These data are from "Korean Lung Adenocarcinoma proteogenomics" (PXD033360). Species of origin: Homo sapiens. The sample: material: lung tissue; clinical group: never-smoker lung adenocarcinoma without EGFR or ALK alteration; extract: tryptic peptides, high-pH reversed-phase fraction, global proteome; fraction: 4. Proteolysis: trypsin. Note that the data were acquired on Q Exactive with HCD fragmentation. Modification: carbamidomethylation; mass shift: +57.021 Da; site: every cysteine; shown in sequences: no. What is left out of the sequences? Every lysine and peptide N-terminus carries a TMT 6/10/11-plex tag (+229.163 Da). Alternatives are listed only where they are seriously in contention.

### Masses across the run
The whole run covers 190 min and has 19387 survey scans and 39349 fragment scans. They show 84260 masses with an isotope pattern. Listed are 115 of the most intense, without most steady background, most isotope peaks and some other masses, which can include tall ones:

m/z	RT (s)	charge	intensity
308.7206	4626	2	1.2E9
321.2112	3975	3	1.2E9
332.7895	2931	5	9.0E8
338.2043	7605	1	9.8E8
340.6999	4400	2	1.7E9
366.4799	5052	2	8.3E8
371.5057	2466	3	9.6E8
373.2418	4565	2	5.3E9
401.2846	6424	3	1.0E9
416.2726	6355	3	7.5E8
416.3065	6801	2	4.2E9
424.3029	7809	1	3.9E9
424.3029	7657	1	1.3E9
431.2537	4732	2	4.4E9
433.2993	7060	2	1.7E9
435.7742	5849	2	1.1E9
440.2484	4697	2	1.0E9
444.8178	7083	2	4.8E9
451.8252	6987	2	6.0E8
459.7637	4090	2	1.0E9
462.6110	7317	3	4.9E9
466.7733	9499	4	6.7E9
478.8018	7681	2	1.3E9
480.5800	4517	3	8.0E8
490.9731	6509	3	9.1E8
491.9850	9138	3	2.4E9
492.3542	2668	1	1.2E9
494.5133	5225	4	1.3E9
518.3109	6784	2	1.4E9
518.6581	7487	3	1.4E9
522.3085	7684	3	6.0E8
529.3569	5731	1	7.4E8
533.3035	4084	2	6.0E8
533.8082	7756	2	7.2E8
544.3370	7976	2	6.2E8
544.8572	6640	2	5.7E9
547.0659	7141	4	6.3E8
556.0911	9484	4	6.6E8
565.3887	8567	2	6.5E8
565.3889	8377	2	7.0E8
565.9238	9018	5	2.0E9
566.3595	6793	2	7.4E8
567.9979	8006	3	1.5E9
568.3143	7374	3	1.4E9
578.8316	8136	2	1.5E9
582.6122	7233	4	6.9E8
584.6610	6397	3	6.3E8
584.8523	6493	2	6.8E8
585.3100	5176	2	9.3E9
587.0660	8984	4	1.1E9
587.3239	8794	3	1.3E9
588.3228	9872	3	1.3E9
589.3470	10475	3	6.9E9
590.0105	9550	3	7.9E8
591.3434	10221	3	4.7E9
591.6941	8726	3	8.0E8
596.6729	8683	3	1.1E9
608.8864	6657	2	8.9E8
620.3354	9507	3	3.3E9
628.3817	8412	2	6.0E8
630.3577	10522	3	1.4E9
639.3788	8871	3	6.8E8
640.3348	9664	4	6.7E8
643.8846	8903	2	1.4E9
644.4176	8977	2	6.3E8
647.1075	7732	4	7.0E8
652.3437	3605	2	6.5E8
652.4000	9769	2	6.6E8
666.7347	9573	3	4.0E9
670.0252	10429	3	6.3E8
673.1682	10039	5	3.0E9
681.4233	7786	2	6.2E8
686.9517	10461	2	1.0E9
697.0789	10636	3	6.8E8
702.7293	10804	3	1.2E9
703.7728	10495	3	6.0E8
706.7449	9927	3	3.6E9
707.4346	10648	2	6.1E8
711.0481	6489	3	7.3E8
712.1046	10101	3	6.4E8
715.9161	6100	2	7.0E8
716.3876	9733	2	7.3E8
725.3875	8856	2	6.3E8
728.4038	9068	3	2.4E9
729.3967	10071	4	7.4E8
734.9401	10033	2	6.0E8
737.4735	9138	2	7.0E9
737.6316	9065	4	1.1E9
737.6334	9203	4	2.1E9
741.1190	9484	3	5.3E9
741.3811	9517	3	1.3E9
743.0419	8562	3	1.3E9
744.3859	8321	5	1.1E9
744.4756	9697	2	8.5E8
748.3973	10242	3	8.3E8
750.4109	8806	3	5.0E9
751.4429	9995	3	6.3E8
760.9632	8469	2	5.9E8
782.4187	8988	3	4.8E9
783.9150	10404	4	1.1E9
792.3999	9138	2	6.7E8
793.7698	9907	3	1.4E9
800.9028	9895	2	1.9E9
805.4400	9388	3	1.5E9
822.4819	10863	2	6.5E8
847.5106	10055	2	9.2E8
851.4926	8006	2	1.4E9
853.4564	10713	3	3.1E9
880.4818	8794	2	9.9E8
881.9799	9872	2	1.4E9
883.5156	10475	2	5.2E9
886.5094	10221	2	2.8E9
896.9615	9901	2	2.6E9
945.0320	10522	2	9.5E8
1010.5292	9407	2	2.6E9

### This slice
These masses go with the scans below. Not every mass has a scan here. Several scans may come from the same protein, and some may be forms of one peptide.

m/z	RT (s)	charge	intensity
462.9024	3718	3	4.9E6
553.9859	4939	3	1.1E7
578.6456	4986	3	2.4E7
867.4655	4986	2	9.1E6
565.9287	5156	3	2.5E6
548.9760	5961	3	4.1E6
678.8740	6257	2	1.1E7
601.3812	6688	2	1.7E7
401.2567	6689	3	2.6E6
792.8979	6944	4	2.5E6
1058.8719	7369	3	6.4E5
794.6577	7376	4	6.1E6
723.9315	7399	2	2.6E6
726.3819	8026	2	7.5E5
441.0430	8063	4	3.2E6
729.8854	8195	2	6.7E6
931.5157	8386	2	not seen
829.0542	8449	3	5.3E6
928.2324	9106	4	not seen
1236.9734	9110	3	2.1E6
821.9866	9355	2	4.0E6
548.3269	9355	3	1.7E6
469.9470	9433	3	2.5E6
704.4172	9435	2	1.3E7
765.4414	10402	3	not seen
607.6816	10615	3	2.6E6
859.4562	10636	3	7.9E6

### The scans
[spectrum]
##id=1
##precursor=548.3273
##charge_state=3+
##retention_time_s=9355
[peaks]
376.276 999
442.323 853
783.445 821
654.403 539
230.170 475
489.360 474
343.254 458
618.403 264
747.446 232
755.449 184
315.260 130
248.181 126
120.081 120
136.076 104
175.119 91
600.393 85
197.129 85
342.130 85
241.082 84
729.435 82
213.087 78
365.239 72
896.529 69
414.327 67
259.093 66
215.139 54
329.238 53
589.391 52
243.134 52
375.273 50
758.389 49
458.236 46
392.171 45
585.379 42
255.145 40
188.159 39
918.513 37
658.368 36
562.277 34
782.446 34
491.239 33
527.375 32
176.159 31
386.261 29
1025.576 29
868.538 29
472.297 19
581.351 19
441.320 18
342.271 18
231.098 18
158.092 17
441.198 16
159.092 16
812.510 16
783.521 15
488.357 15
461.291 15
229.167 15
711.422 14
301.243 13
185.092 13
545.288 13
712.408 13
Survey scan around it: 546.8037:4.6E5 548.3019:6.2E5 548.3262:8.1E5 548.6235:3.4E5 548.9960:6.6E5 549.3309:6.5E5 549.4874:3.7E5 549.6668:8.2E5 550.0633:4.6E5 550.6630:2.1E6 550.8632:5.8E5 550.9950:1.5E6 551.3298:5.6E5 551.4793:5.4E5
Peaks accounted for:
376.28: y1 +K
489.36: y2 +I
618.40: y3 +E
747.45: y4 +E
343.25: b1 +I
442.32: b2 +V
654.40: b4 +PD
783.45: b5 +E
896.53: b6 +I
1025.58: b7 +E
600.39: y3-H2O
729.44: y4-H2O
315.26: a1
414.33: a2
755.45: a5
868.54: a6
185.09: internal-PD-CO
197.13: internal-VP
213.09: internal-PD
215.14: internal-EI-CO
231.10: internal-EE-CO
241.08: internal-EE-H2O
243.13: internal-EI
259.09: internal-EE
342.13: internal-PDE
441.20: internal-VPDE
230.17: intact tag
Putative IDs:
1. IVPDEIEEIK	0.99

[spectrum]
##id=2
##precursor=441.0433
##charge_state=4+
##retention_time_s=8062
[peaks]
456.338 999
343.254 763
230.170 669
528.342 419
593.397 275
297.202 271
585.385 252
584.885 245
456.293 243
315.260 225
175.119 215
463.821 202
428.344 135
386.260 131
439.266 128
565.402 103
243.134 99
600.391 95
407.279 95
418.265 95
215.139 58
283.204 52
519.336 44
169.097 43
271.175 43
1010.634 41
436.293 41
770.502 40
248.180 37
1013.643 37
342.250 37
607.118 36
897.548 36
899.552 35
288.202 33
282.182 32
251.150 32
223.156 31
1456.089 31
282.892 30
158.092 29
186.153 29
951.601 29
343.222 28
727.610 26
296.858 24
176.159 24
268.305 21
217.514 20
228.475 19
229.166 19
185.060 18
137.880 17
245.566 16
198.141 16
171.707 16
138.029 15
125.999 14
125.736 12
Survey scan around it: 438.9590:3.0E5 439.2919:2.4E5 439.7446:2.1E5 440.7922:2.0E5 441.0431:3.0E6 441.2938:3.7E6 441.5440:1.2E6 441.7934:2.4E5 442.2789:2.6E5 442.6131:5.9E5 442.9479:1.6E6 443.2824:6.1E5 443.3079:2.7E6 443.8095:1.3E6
Peaks accounted for:
175.12: y1 +R
288.20: y2 +I
456.29: y4 +PA
407.28: y5^2 +K
463.82: y6^2 +I
528.34: y7^2 +E
584.89: y8^2 +L
343.25: b1 +L
456.34: b2 +I
593.40: b3 +H
297.20: b3^2
418.27: b5^2 +LE
158.09: y1-NH3
271.18: y2-NH3
439.27: y4-NH3
519.34: y7-H2O^2
315.26: a1
428.34: a2
565.40: a3
169.10: internal-PA
215.14: internal-LE-CO
223.16: internal-IH-CO
243.13: internal-LE
251.15: internal-IH
282.18: internal-PAI
600.39: internal-EIK
230.17: intact tag
585.39: y8^2+i
Putative IDs:
1. LIHLEIKPAIR	0.99

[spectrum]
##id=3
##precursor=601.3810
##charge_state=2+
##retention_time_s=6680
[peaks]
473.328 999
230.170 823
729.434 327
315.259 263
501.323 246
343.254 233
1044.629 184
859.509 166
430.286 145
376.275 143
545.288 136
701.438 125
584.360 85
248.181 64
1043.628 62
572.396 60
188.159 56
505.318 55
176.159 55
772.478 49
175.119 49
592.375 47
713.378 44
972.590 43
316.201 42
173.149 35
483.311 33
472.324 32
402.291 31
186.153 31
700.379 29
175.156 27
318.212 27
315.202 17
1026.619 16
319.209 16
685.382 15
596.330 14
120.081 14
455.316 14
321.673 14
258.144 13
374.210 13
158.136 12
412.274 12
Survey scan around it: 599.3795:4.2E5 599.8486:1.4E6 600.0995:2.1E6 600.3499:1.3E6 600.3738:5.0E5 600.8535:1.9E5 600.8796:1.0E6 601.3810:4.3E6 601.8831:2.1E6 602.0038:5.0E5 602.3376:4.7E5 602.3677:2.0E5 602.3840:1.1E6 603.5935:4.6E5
Peaks accounted for:
376.28: y1 +K
473.33: y2 +P
701.44: y4 +VE
772.48: y5 +A
859.51: y6 +S
343.25: b1 +I
430.29: b2 +S
501.32: b3 +A
729.43: b5 +VE
455.32: y2-H2O
584.36: y3-H2O
412.27: b2-H2O
483.31: b3-H2O
315.26: a1
402.29: a2
592.38: precursor-H2O^2
258.14: internal-SAV
230.17: intact tag
Putative IDs:
1. ISAVEPK	0.95

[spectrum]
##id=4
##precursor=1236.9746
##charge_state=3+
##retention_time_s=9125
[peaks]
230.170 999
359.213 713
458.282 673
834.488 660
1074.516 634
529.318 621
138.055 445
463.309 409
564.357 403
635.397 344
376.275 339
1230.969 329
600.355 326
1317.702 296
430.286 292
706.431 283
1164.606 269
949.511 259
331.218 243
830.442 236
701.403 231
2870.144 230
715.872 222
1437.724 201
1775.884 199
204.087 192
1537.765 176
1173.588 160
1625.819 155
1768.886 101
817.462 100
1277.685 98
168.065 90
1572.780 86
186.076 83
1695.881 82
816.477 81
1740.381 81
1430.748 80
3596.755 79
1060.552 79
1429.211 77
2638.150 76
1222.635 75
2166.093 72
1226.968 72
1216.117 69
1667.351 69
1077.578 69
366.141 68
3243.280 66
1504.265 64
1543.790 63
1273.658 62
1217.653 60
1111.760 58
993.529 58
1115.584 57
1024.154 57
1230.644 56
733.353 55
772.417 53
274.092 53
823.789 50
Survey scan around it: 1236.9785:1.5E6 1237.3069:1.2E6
Peaks accounted for:
376.28: y1 +K
463.31: y2 +S
564.36: y3 +T
635.40: y4 +A
706.43: y5 +A
834.49: y6 +Q
949.51: y7 +D
1077.58: y8 +Q
1164.61: y9 +S
1277.69: y10 +L
1695.88: y14
1217.65: y21^2
1317.70: y23^2 +VT
1504.27: y26^2 +EED
1625.82: y29^2 +AAT
359.21: b1 +E
458.28: b2 +V
529.32: b3 +A
600.36: b4 +A
701.40: b5 +T
830.44: b6 +E
1074.52: b8 +ED
1173.59: b9 +V
1430.75: b11 +TR
715.87: b11^2
772.42: b12^2 +L
1216.12: b21^2
1437.72: b25^2
1572.78: b28^2 +QAA
816.48: y6-H2O
817.46: y6-NH3
1060.55: y8-NH3
1429.21: b25-NH3^2
331.22: a1
430.29: a2
1230.64: precursor-H2O^3
1230.97: precursor-NH3^3
230.17: intact tag
Putative IDs:
1. EVAATEEDVTRLPSPTSPFSSLSQDQAATSK at M+1	0.99

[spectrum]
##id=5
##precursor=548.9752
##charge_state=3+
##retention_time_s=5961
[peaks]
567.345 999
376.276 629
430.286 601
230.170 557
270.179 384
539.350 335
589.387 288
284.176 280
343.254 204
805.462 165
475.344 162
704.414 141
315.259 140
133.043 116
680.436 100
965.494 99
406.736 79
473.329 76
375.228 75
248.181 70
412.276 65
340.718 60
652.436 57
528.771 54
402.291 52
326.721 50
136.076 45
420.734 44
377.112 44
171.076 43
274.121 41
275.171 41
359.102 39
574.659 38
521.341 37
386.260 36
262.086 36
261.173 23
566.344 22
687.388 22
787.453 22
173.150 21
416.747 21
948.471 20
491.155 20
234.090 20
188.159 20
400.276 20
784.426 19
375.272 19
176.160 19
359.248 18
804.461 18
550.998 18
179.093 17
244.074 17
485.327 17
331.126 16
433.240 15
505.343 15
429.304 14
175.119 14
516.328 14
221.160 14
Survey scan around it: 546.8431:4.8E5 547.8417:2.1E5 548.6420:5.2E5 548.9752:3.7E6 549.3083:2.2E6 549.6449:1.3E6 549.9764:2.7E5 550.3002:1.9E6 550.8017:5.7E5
Peaks accounted for:
376.28: y1 +K
475.34: y2 +V
589.39: y3 +N
704.41: y4 +D
805.46: y5 +T
965.49: y6 +C
343.25: b1 +I
430.29: b2 +S
567.35: b3 +H
284.18: b3^2
680.44: b4 +I
340.72: b4^2
420.73: b5^2 +C
528.77: b7^2 +TD
359.25: y1-NH3
687.39: y4-NH3
787.45: y5-H2O
948.47: y6-NH3
412.28: b2-H2O
275.17: b3-H2O^2
315.26: a1
402.29: a2
539.35: a3
652.44: a4
234.09: internal-CT-CO
244.07: internal-CT-H2O
262.09: internal-CT
274.12: internal-IC
331.13: internal-TDN
359.10: internal-CTD-H2O
377.11: internal-CTD
491.16: internal-CTDN
133.04: imm(C(cam))
230.17: intact tag
Putative IDs:
1. ISHICTDNVK	0.99

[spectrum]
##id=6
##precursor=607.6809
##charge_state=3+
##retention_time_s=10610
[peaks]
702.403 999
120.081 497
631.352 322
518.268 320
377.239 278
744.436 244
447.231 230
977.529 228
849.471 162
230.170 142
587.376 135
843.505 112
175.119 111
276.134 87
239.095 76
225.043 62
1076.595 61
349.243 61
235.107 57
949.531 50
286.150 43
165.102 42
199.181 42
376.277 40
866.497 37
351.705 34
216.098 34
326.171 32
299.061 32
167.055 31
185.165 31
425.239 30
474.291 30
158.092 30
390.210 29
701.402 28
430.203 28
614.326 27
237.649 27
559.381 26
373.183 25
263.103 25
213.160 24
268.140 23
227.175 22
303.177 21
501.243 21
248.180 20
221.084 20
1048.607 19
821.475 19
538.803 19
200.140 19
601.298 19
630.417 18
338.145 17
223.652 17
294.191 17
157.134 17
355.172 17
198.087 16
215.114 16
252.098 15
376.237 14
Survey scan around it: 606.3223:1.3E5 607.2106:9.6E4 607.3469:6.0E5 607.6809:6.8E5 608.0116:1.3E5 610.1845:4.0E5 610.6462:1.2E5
Peaks accounted for:
175.12: y1 +R
303.18: y2 +Q
390.21: y3 +S
447.23: y4 +G
518.27: y5 +A
631.35: y6 +L
744.44: y7 +I
843.51: y8 +V
377.24: b1 +F
474.29: b2 +P
587.38: b3 +L
702.40: b4 +D
849.47: b5 +F
977.53: b6 +Q
1076.60: b7 +V
158.09: y1-NH3
286.15: y2-NH3
373.18: y3-NH3
430.20: y4-NH3
215.11: y4-H2O^2
501.24: y5-NH3
614.33: y6-NH3
349.24: a1
559.38: a3
821.48: a5
949.53: a6
1048.61: a7
185.17: internal-VI-CO
198.09: internal-SQ-H2O
199.18: internal-IL-CO
213.16: internal-VI
216.10: internal-SQ
227.18: internal-IL
235.11: internal-DF-CO
263.10: internal-DF
276.13: internal-FQ
326.17: internal-PLD
601.30: internal-PLDFQ
120.08: imm(F)
230.17: intact tag
Putative IDs:
1. FPLDFQVILAGSQR at M+1	0.99

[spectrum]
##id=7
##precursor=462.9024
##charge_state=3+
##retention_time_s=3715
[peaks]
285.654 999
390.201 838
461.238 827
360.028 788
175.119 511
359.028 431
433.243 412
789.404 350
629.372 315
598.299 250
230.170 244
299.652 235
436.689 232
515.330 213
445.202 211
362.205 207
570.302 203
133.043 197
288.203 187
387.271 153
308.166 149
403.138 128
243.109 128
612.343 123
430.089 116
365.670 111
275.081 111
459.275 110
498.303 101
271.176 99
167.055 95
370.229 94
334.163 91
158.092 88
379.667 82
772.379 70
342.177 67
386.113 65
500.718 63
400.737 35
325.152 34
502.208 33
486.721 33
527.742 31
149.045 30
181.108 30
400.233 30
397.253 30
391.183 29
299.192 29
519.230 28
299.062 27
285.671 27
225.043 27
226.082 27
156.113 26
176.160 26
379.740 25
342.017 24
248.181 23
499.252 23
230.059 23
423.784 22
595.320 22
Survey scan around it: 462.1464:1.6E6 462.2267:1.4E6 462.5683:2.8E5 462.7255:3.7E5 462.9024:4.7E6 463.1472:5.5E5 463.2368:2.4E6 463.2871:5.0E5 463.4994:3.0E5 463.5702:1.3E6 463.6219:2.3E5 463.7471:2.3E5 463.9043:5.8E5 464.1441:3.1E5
Peaks accounted for:
175.12: y1 +R
288.20: y2 +I
387.27: y3 +V
515.33: y4 +Q
629.37: y5 +N
789.40: y6 +C
499.25: y8^2 +AH
390.20: b1 +C
461.24: b2 +A
598.30: b3 +H
299.65: b3^2
379.67: b4^2 +C
436.69: b5^2 +N
500.72: b6^2 +Q
158.09: y1-NH3
271.18: y2-NH3
498.30: y4-NH3
612.34: y5-NH3
772.38: y6-NH3
362.21: a1
433.24: a2
570.30: a3
243.11: internal-NQ
275.08: internal-CN
342.18: internal-NQV
403.14: internal-CNQ
502.21: internal-CNQV
133.04: imm(C(cam))
230.17: intact tag
Putative IDs:
1. CAHCNQVIR	0.99

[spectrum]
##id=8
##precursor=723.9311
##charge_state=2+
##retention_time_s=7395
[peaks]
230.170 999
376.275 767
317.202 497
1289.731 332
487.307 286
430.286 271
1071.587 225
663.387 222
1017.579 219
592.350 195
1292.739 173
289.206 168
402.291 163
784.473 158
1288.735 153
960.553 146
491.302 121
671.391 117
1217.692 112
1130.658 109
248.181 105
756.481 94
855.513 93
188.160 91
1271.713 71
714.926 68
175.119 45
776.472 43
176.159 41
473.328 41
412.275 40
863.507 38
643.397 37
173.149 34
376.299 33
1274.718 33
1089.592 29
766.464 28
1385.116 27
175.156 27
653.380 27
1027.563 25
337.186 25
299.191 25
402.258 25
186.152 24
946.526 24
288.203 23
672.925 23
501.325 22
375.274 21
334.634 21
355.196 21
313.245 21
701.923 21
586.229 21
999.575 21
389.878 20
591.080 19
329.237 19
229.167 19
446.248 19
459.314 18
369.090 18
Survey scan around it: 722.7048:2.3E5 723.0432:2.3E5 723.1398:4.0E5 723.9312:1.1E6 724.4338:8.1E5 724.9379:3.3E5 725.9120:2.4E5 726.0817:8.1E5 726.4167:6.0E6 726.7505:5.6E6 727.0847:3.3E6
Peaks accounted for:
376.28: y1 +K
491.30: y2 +D
592.35: y3 +T
663.39: y4 +A
776.47: y5 +L
863.51: y6 +S
960.55: y7 +P
1017.58: y8 +G
1130.66: y9 +L
317.20: b1 +S
430.29: b2 +L
487.31: b3 +G
671.39: b5 +PS
784.47: b6 +L
855.51: b7 +A
1071.59: b9 +TD
999.58: y8-H2O
412.28: b2-H2O
653.38: b5-H2O
766.46: b6-H2O
289.21: a1
402.29: a2
459.31: a3
643.40: a5
756.48: a6
714.93: precursor-H2O^2
355.20: internal-LGPS
230.17: intact tag
Putative IDs:
1. SLGPSLATDK	0.99

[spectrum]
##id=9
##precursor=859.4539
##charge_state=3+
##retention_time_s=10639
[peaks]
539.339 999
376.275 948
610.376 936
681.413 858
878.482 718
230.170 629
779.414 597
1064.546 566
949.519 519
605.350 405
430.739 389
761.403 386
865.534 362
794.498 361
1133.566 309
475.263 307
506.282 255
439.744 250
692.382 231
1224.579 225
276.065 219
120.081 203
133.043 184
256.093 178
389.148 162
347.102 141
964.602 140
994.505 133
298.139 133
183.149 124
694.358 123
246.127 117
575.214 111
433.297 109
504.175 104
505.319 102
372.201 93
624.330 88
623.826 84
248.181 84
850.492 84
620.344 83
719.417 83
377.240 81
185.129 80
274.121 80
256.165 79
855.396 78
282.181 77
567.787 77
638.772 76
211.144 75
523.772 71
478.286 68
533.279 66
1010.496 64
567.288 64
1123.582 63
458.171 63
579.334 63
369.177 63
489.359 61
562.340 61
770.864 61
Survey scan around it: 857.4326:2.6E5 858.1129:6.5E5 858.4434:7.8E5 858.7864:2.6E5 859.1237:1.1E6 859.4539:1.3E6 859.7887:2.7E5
Peaks accounted for:
376.28: y1 +K
539.34: y2 +Y
610.38: y3 +A
681.41: y4 +A
794.50: y5 +L
865.53: y6 +A
964.60: y7 +V
377.24: b1 +F
506.28: b2 +E
605.35: b3 +V
692.38: b4 +S
779.41: b5 +S
878.48: b6 +V
949.52: b7 +A
1064.55: b8 +D
1224.58: b9 +C
761.40: b5-H2O
478.29: a2
850.49: a6
185.13: internal-AL
246.13: internal-CL-CO
256.17: internal-ALA
274.12: internal-CL
276.07: internal-DC
347.10: internal-ADC
389.15: internal-DCL
504.18: internal-DCLD
120.08: imm(F)
133.04: imm(C(cam))
230.17: intact tag
Putative IDs:
1. FEVSSVADCLDSAVALAAYK at M+2	0.99

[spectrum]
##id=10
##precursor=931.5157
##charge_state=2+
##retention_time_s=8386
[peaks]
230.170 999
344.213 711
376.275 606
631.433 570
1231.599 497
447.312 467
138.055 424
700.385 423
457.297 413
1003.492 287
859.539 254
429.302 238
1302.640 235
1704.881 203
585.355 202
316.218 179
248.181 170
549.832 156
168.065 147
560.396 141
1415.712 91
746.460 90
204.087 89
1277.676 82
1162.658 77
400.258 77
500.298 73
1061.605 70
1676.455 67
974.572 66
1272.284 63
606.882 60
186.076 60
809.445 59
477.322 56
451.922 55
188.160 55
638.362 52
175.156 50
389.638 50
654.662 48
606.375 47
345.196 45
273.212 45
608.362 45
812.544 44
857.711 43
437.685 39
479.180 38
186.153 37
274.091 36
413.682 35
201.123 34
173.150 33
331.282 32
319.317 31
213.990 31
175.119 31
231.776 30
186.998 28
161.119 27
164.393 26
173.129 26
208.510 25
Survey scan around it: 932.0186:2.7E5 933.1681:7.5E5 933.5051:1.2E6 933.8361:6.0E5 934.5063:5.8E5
Peaks accounted for:
376.28: y1 +K
447.31: y2 +A
560.40: y3 +I
631.43: y4 +A
746.46: y5 +D
859.54: y6 +L
974.57: y7 +D
1061.61: y8 +S
1162.66: y9 +T
1277.68: y10 +D
344.21: b1 +N
457.30: b2 +I
585.36: b3 +Q
700.39: b4 +D
1003.49: b7 +TSD
1231.60: b9 +LD
1302.64: b10 +A
1415.71: b11 +I
316.22: a1
429.30: a2
230.17: intact tag
Putative IDs:
1. NIQDTSDLDAIAK	0.99

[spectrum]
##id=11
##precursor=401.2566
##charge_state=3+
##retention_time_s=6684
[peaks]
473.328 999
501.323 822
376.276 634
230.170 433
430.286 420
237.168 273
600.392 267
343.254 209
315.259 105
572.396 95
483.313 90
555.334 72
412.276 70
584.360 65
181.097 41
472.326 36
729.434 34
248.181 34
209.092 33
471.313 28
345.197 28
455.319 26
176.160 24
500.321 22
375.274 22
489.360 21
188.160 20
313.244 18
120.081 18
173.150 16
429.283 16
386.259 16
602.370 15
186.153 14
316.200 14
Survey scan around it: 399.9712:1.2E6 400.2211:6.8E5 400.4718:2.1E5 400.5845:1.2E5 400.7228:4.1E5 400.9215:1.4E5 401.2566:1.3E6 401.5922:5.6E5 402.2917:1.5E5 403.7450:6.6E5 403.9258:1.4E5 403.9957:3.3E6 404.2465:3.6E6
Same neutral mass as scan 3, at another charge and at about the same time. The peaks in common include that scan's b1, b2, b3, b5, y1 and y2.
Peaks accounted for:
376.28: y1 +K
473.33: y2 +P
237.17: y2^2
602.37: y3 +E
343.25: b1 +I
430.29: b2 +S
501.32: b3 +A
600.39: b4 +V
729.43: b5 +E
455.32: y2-H2O
584.36: y3-H2O
412.28: b2-H2O
483.31: b3-H2O
315.26: a1
572.40: a4
230.17: intact tag
Putative IDs:
1. ISAVEPK	0.99

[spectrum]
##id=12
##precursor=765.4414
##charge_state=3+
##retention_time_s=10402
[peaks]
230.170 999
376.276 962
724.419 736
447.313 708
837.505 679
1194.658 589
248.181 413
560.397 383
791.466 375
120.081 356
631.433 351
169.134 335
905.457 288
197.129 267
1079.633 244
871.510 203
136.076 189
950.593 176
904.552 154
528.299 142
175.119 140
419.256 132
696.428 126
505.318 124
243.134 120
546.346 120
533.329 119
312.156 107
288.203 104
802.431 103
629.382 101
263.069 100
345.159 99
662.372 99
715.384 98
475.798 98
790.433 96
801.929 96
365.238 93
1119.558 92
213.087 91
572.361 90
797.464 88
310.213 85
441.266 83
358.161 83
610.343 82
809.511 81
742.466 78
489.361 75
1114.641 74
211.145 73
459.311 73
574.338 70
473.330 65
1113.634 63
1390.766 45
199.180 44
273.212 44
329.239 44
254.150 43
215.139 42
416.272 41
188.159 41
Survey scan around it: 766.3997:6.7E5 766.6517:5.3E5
Peaks accounted for:
376.28: y1 +K
447.31: y2 +A
560.40: y3 +L
631.43: y4 +A
791.47: y5 +C
904.55: y6 +L
441.27: b2 +PN
528.30: b3 +S
724.42: b5 +PV
837.51: b6 +L
950.59: b7 +L
1079.63: b8 +E
1194.66: b9 +D
696.43: a5
809.51: a6
169.13: internal-PV-CO
197.13: internal-PV
213.09: internal-DP
215.14: internal-LE-CO
243.13: internal-LE
310.21: internal-PVL
312.16: internal-DPV
345.16: internal-LCA
358.16: internal-LED
230.17: intact tag
Putative IDs:
1. PNSPVLLEDPVLCALAK	0.99

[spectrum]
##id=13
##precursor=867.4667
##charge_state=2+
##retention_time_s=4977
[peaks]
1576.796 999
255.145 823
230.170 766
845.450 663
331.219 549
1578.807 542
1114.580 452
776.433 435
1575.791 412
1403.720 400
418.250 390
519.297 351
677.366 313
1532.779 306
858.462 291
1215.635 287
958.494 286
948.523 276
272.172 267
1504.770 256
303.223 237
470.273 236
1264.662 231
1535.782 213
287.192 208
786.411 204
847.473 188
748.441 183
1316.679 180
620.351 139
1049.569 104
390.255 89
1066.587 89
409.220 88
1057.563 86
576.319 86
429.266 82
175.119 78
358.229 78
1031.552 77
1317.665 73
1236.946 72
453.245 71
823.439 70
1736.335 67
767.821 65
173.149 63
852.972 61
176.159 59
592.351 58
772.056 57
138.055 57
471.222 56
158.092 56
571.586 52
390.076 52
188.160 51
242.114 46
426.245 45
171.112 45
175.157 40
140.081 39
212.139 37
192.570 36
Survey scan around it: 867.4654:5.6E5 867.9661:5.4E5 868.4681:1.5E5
Peaks accounted for:
175.12: y1 +R
272.17: y2 +P
470.27: y4 +PT
786.41: y7 +TQS
958.49: y9 +AT
1057.56: y10 +V
1114.58: y11 +G
1215.64: y12 +T
1316.68: y13 +T
1403.72: y14 +S
331.22: b1 +T
418.25: b2 +S
519.30: b3 +T
620.35: b4 +T
677.37: b5 +G
776.43: b6 +V
847.47: b7 +A
948.52: b8 +T
1049.57: b9 +T
1264.66: b11 +QS
158.09: y1-NH3
255.15: y2-NH3
453.25: y4-NH3
1031.55: b9-H2O
303.22: a1
390.26: a2
592.35: a4
748.44: a6
858.46: precursor-H2O^2
171.11: internal-VA
230.17: intact tag
Putative IDs:
1. TSTTGVATTQSPTPR	0.99

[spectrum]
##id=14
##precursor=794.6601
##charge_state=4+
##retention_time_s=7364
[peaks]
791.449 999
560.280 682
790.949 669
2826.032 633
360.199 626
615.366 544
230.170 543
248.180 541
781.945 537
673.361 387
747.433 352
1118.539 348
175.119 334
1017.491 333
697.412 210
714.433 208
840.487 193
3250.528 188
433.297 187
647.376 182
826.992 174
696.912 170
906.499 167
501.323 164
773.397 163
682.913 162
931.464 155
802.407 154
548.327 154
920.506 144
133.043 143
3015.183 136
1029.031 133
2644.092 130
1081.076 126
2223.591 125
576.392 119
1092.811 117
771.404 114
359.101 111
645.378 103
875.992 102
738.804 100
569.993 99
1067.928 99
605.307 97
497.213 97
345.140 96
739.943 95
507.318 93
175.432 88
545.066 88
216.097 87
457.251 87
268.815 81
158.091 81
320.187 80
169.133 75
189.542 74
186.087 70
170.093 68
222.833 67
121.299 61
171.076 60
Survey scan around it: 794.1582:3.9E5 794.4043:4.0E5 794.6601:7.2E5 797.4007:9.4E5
Peaks accounted for:
175.12: y1 +R
360.20: y3 +GQ
560.28: y5 +AE
673.36: y6 +L
802.41: y7 +E
1017.49: y9 +SQ
1118.54: y10 +T
501.32: b3 +TAV
615.37: b4 +N
714.43: b5 +V
548.33: b8^2 +PRQ
647.38: b10^2 +PT
696.91: b11^2 +V
747.43: b12^2 +T
790.95: b13^2 +S
840.49: b14^2 +V
920.51: b15^2 +C
158.09: y1-NH3
697.41: b5-NH3
781.95: b13-H2O^2
186.09: internal-GQ
216.10: internal-SQ
345.14: internal-SQE
133.04: imm(C(cam))
230.17: intact tag
791.45: b13^2+i
Putative IDs:
1. TAVNVPRQPTVTSVCSETSQELAEGQR at M+2	0.99

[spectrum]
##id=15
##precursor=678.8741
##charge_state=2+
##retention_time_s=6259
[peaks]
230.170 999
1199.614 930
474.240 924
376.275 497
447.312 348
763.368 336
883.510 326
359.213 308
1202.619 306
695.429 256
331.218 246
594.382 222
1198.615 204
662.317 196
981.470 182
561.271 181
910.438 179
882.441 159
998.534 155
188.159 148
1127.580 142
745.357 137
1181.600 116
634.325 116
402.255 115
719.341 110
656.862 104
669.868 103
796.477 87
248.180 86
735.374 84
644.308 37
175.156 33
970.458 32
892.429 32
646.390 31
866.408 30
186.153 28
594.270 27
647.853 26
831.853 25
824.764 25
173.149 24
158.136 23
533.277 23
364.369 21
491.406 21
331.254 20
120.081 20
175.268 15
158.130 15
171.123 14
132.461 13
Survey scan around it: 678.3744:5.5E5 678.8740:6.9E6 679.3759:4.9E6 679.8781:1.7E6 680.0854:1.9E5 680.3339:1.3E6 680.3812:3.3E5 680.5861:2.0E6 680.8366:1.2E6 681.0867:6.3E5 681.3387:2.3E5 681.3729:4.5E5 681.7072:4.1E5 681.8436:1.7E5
Peaks accounted for:
376.28: y1 +K
447.31: y2 +A
594.38: y3 +F
695.43: y4 +T
796.48: y5 +T
883.51: y6 +S
998.53: y7 +D
359.21: b1 +E
474.24: b2 +D
561.27: b3 +S
662.32: b4 +T
763.37: b5 +T
910.44: b6 +F
981.47: b7 +A
644.31: b4-H2O
745.36: b5-H2O
892.43: b6-H2O
331.22: a1
533.28: a3
634.33: a4
735.37: a5
882.44: a6
669.87: precursor-H2O^2
120.08: imm(F)
230.17: intact tag
Putative IDs:
1. EDSTTFAK	0.99

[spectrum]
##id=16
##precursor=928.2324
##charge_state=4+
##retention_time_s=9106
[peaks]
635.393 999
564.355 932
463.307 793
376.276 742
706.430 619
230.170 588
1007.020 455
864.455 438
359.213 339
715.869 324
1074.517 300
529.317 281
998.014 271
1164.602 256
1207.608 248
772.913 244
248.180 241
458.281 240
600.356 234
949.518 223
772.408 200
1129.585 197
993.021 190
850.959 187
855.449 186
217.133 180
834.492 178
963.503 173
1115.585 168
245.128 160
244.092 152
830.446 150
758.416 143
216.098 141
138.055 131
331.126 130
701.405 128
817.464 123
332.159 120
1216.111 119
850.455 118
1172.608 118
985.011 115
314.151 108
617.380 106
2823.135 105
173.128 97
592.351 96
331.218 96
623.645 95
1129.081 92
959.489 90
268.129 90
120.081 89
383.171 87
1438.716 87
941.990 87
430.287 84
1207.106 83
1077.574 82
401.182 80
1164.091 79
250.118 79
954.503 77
Peaks accounted for:
376.28: y1 +K
463.31: y2 +S
564.36: y3 +T
635.39: y4 +A
706.43: y5 +A
834.49: y6 +Q
949.52: y7 +D
1077.57: y8 +Q
1164.60: y9 +S
359.21: b1 +E
458.28: b2 +V
529.32: b3 +A
600.36: b4 +A
701.41: b5 +T
830.45: b6 +E
959.49: b7 +E
1074.52: b8 +D
715.87: b11^2 +VTR
772.41: b12^2 +L
864.46: b14^2 +PS
963.50: b16^2 +PT
1007.02: b17^2 +S
1129.08: b19^2 +PF
1172.61: b20^2 +S
1216.11: b21^2 +S
617.38: y4-H2O
817.46: y6-NH3
855.45: b14-H2O^2
954.50: b16-H2O^2
998.01: b17-H2O^2
1164.09: b20-NH3^2
1207.11: b21-H2O^2
1207.61: b21-NH3^2
331.22: a1
430.29: a2
216.10: internal-SQ
217.13: internal-PF-CO
244.09: internal-QD
245.13: internal-PF
314.15: internal-SPF-H2O
331.13: internal-SQD
332.16: internal-SPF
120.08: imm(F)
230.17: intact tag
772.91: b12^2+i
1129.59: b19^2+i
Putative IDs:
1. EVAATEEDVTRLPSPTSPFSSLSQDQAATSK at M+2	0.99

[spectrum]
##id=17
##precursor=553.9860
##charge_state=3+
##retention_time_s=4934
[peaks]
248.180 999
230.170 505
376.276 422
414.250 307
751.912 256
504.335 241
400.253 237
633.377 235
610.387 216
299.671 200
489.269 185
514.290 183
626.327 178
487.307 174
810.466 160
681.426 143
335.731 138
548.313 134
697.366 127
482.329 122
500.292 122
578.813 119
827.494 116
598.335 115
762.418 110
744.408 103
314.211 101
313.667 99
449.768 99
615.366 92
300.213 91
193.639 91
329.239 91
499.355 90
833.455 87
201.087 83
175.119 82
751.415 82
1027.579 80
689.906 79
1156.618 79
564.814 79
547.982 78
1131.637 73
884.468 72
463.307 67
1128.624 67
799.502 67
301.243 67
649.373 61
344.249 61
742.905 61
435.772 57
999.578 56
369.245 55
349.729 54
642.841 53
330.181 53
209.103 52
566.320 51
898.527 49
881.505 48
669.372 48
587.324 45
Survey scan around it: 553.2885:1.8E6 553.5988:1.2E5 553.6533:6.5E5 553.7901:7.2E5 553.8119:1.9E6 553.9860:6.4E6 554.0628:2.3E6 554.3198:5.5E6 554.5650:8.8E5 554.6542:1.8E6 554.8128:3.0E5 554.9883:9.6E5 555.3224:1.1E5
Peaks accounted for:
376.28: y1 +K
504.34: y2 +Q
633.38: y3 +E
762.42: y4 +E
833.46: y5 +A
193.64: b1^2 +R
499.36: b2 +L
314.21: b3^2 +Q
349.73: b4^2 +A
827.49: b5 +E
414.25: b5^2
898.53: b6 +A
449.77: b6^2
1027.58: b7 +E
514.29: b7^2
1156.62: b8 +E
578.81: b8^2
642.84: b9^2 +Q
487.31: y2-NH3
615.37: y3-H2O
744.41: y4-H2O
482.33: b2-NH3
610.39: b3-NH3
681.43: b4-NH3
810.47: b5-NH3
881.51: b6-NH3
799.50: a5
999.58: a7
1128.62: a8
547.98: precursor-H2O^3
548.31: precursor-NH3^3
201.09: internal-AE
230.17: intact tag
Putative IDs:
1. RLQAEAEEQK	0.99

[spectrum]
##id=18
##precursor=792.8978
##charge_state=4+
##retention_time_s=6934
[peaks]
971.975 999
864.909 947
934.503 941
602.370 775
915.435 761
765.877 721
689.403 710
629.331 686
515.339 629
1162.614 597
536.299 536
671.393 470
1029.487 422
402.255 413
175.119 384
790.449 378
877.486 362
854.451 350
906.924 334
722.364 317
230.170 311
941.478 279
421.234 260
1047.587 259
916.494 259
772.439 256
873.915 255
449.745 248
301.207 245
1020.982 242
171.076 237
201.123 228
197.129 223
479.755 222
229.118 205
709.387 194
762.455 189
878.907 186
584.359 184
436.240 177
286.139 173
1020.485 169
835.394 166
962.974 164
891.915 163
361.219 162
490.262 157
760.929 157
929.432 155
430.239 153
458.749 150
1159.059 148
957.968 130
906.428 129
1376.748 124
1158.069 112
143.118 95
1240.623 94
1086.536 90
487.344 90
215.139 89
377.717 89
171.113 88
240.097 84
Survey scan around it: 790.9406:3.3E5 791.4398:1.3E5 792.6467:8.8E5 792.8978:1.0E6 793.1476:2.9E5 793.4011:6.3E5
Peaks accounted for:
175.12: y1 +R
361.22: y3 +VS
490.26: y4 +E
436.24: y7^2 +PQR
479.76: y8^2 +S
536.30: y9^2 +I
629.33: y11^2 +GE
722.36: y13^2 +GE
765.88: y14^2 +S
873.92: y16^2 +SE
301.21: b1 +A
402.26: b2 +T
515.34: b3 +L
602.37: b4 +S
689.40: b5 +S
790.45: b6 +T
877.49: b7 +S
934.50: b8 +G
1047.59: b9 +L
1162.61: b10 +D
854.45: y7-NH3
941.48: y8-NH3
1240.62: y11-NH3
864.91: y16-H2O^2
584.36: b4-H2O
671.39: b5-H2O
772.44: b6-H2O
916.49: b8-H2O
487.34: a3
762.46: a6
143.12: internal-GL-CO
171.11: internal-GL
197.13: internal-TL-H2O
201.12: internal-LS
215.14: internal-TL
229.12: internal-LD
286.14: internal-GLD
230.17: intact tag
Putative IDs:
1. ATLSSTSGLDLM[+15.9949]SESGEGEISPQREVSR	0.90

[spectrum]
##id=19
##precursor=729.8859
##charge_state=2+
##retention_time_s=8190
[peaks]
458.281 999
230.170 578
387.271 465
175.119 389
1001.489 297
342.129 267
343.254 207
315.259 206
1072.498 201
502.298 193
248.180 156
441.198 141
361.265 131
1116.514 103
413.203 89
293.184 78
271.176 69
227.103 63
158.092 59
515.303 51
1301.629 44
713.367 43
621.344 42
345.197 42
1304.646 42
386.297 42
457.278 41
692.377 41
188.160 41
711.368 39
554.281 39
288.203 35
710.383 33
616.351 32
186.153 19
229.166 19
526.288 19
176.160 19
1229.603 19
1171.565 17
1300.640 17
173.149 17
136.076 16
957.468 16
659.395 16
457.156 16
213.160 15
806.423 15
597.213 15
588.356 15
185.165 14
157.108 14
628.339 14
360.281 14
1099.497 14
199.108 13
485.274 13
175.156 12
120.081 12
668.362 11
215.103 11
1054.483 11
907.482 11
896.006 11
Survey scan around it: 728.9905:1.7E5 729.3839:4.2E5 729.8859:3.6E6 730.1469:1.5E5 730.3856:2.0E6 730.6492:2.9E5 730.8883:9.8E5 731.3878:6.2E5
Peaks accounted for:
175.12: y1 +R
288.20: y2 +I
387.27: y3 +V
502.30: y4 +D
1001.49: y9
1116.51: y10 +N[+0.9840]
343.25: b1 +L
458.28: b2 +N[+0.9840]
515.30: b3 +G
616.35: b4 +T
957.47: b7 +DPE
1072.50: b8 +D
1171.57: b9 +V
157.11: y1-H2O
158.09: y1-NH3
271.18: y2-NH3
485.27: y4-NH3
710.38: y6-H2O
711.37: y6-NH3
1099.50: y10-NH3
713.37: b5-H2O
1054.48: b8-H2O
315.26: a1
588.36: a4
185.17: internal-VI-CO
199.11: internal-PE-CO
213.16: internal-VI
215.10: internal-DV
227.10: internal-PE
342.13: internal-DPE
441.20: internal-PEDV
457.16: internal-DPED
554.28: internal-PEDVI
230.17: intact tag
Putative IDs:
1. LN[+0.9840]GTDPEDVIR	0.99

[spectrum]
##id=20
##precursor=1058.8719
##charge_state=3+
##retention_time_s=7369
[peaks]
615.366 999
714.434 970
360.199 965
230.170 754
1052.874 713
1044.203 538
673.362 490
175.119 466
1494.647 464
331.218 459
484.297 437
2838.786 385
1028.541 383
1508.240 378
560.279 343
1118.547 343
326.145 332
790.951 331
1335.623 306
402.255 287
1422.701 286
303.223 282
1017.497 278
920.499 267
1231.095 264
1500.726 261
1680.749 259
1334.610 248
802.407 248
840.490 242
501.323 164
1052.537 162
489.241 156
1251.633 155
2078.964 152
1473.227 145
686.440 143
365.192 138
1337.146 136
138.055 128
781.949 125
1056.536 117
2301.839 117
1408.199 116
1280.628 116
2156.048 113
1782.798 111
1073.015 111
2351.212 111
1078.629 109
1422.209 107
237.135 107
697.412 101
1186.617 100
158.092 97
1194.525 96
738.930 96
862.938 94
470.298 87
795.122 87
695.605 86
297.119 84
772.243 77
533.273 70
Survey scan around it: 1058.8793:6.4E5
Peaks accounted for:
175.12: y1 +R
360.20: y3 +GQ
489.24: y4 +E
560.28: y5 +A
673.36: y6 +L
802.41: y7 +E
1017.50: y9 +SQ
1118.55: y10 +T
1334.61: y12 +SE
1494.65: y13 +C
1680.75: y15 +SV
2078.96: y19
1337.15: y24^2
1422.21: y26^2 +AV
331.22: b1 +T
402.26: b2 +A
501.32: b3 +V
615.37: b4 +N
714.43: b5 +V
484.30: b7^2 +PR
790.95: b13^2
840.49: b14^2 +V
920.50: b15^2 +C
1028.54: b17^2 +SE
1186.62: b20^2 +TSQ
158.09: y1-NH3
697.41: b5-NH3
1078.63: b8-NH3
781.95: b13-H2O^2
303.22: a1
686.44: a5
1052.54: precursor-H2O^3
230.17: intact tag
1052.87: precursor-H2O^3+i
1335.62: y12+i
1422.70: y26^2+i
Putative IDs:
1. TAVNVPRQPTVTSVCSETSQELAEGQR at M+1	0.99

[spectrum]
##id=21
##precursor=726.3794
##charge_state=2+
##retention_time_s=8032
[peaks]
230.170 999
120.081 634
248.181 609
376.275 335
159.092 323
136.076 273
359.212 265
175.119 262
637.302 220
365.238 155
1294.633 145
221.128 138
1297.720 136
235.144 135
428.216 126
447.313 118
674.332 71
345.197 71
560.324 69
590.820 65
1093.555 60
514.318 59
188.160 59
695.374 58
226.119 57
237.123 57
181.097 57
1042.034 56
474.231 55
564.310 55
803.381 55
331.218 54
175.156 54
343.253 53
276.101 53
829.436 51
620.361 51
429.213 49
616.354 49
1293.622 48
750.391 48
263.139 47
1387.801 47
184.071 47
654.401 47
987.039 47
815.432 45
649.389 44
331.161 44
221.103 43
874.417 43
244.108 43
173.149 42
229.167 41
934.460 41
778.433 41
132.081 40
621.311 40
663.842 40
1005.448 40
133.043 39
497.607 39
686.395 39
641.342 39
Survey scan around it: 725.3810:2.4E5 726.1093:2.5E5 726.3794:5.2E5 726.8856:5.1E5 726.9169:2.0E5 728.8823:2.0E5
Peaks accounted for:
376.28: y1 +K
447.31: y2 +A
649.39: y4 +AM
778.43: y5 +E
1093.56: y7 +WE
359.21: b1 +E
674.33: b3 +WE
803.38: b4 +E
874.42: b5 +A
1005.45: b6 +M
331.22: a1
159.09: imm(W)
230.17: intact tag
Putative IDs:
1. EWEEAMAK	0.90

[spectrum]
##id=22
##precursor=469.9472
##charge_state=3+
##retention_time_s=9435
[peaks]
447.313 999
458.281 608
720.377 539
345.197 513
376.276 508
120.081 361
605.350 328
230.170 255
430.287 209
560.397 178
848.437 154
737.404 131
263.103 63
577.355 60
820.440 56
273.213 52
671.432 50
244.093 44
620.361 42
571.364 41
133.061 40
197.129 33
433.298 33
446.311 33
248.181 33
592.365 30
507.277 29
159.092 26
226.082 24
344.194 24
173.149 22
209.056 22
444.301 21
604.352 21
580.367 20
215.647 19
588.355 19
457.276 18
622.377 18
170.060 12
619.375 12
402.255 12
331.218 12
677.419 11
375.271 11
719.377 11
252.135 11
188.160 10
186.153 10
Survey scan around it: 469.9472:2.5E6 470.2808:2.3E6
Peaks accounted for:
376.28: y1 +K
447.31: y2 +A
560.40: y3 +L
345.20: b1 +D
458.28: b2 +I
605.35: b3 +F
720.38: b4 +D
848.44: b5 +Q
215.65: y2-NH3^2
671.43: y4-NH3
430.29: a2
577.36: a3
820.44: a5
244.09: internal-DQ
263.10: internal-FD
120.08: imm(F)
230.17: intact tag
Putative IDs:
1. DIFDQLAK	0.99

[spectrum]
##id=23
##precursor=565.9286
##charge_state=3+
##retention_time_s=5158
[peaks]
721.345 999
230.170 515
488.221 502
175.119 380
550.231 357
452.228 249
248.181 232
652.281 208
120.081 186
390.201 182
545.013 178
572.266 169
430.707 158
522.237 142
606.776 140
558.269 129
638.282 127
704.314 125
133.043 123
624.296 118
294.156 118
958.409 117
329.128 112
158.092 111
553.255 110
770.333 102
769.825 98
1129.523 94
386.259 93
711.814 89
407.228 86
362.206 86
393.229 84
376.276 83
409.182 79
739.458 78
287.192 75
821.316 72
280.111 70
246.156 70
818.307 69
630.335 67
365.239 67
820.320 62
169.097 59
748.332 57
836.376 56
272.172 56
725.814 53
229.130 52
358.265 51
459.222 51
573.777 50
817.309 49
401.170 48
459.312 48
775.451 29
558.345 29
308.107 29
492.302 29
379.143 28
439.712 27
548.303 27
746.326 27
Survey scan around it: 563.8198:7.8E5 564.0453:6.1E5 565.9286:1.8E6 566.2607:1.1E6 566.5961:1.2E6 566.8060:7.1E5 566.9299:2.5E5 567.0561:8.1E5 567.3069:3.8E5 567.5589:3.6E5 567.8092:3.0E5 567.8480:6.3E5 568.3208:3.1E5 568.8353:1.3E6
Peaks accounted for:
175.12: y1 +R
246.16: y2 +A
393.23: y3 +F
553.26: y4 +C
624.30: y5 +A
721.35: y6 +P
836.38: y7 +D
573.78: y10^2 +PGR
390.20: b1 +C
550.23: b2 +C
430.71: b5^2 +PGR
488.22: b6^2 +D
572.27: b8^2 +PA
652.28: b9^2 +C
725.81: b10^2 +F
158.09: y1-NH3
229.13: y2-NH3
1129.52: y10-NH3
958.41: b6-NH3
362.21: a1
522.24: a2
169.10: internal-PA
280.11: internal-CF-CO
308.11: internal-CF
329.13: internal-PAC
379.14: internal-ACF
120.08: imm(F)
133.04: imm(C(cam))
230.17: intact tag
Putative IDs:
1. CCPGRDPACFAR	0.99

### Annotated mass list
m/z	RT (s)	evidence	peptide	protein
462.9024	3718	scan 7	CAHCNQVIR	PDLIM5
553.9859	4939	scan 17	RLQAEAEEQK	LMO7
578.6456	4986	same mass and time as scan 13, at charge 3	TSTTGVATTQSPTPR	LMO7
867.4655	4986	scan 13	TSTTGVATTQSPTPR	LMO7
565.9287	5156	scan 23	CCPGRDPACFAR	SBSPON
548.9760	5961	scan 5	ISHICTDNVK	INPP5D
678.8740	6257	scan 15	EDSTTFAK	LMO7
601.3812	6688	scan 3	ISAVEPK	LMO7
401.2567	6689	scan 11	ISAVEPK	LMO7
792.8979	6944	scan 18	ATLSSTSGLDLM[+15.9949]SESGEGEISPQREVSR	LMO7
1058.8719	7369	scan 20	TAVNVPRQPTVTSVCSETSQELAEGQR at M+1	PDLIM5
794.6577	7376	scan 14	TAVNVPRQPTVTSVCSETSQELAEGQR at M+2	PDLIM5
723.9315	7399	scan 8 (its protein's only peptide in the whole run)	SLGPSLATDK	TMX1 (rests on one peptide)
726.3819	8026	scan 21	EWEEAMAK	LMO7
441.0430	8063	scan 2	LIHLEIKPAIR	MAP2K2 (or a close relative)
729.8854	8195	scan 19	LN[+0.9840]GTDPEDVIR	MYL9 (or a close relative)
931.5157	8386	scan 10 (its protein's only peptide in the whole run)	NIQDTSDLDAIAK	FAM120A (rests on one peptide)
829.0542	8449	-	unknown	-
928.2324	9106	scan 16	EVAATEEDVTRLPSPTSPFSSLSQDQAATSK at M+2	LMO7
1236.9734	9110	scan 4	EVAATEEDVTRLPSPTSPFSSLSQDQAATSK at M+1	LMO7
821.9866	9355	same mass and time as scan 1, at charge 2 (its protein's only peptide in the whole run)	IVPDEIEEIK	GPHN (rests on one peptide)
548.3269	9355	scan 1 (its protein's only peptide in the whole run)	IVPDEIEEIK	GPHN (rests on one peptide)
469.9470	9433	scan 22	DIFDQLAK	MCM3
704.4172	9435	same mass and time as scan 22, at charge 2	DIFDQLAK	MCM3
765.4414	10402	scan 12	PNSPVLLEDPVLCALAK	AKR1C3 (or a close relative)
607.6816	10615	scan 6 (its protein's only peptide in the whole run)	FPLDFQVILAGSQR at M+1	CAPN13 (rests on one peptide)
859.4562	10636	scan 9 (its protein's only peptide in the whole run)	FEVSSVADCLDSAVALAAYK at M+2	ACOX3 (rests on one peptide)

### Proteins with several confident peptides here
- Scans 3, 4, 11, 13, 15, 16, 17, 18 and 21: 7 peptides of LIM domain only protein 7 (LMO7, Q8WWI1). These scans cover residues 299-305, 845-852, 975-1033, 1103-1110, 1362-1371 and 1576-1590 of its 1683 residues.
- Scans 7, 14 and 20: 2 peptides of PDZ and LIM domain protein 5 (PDLIM5, Q96HC4). These scans cover residues 199-225 and 420-428 of its 596 residues.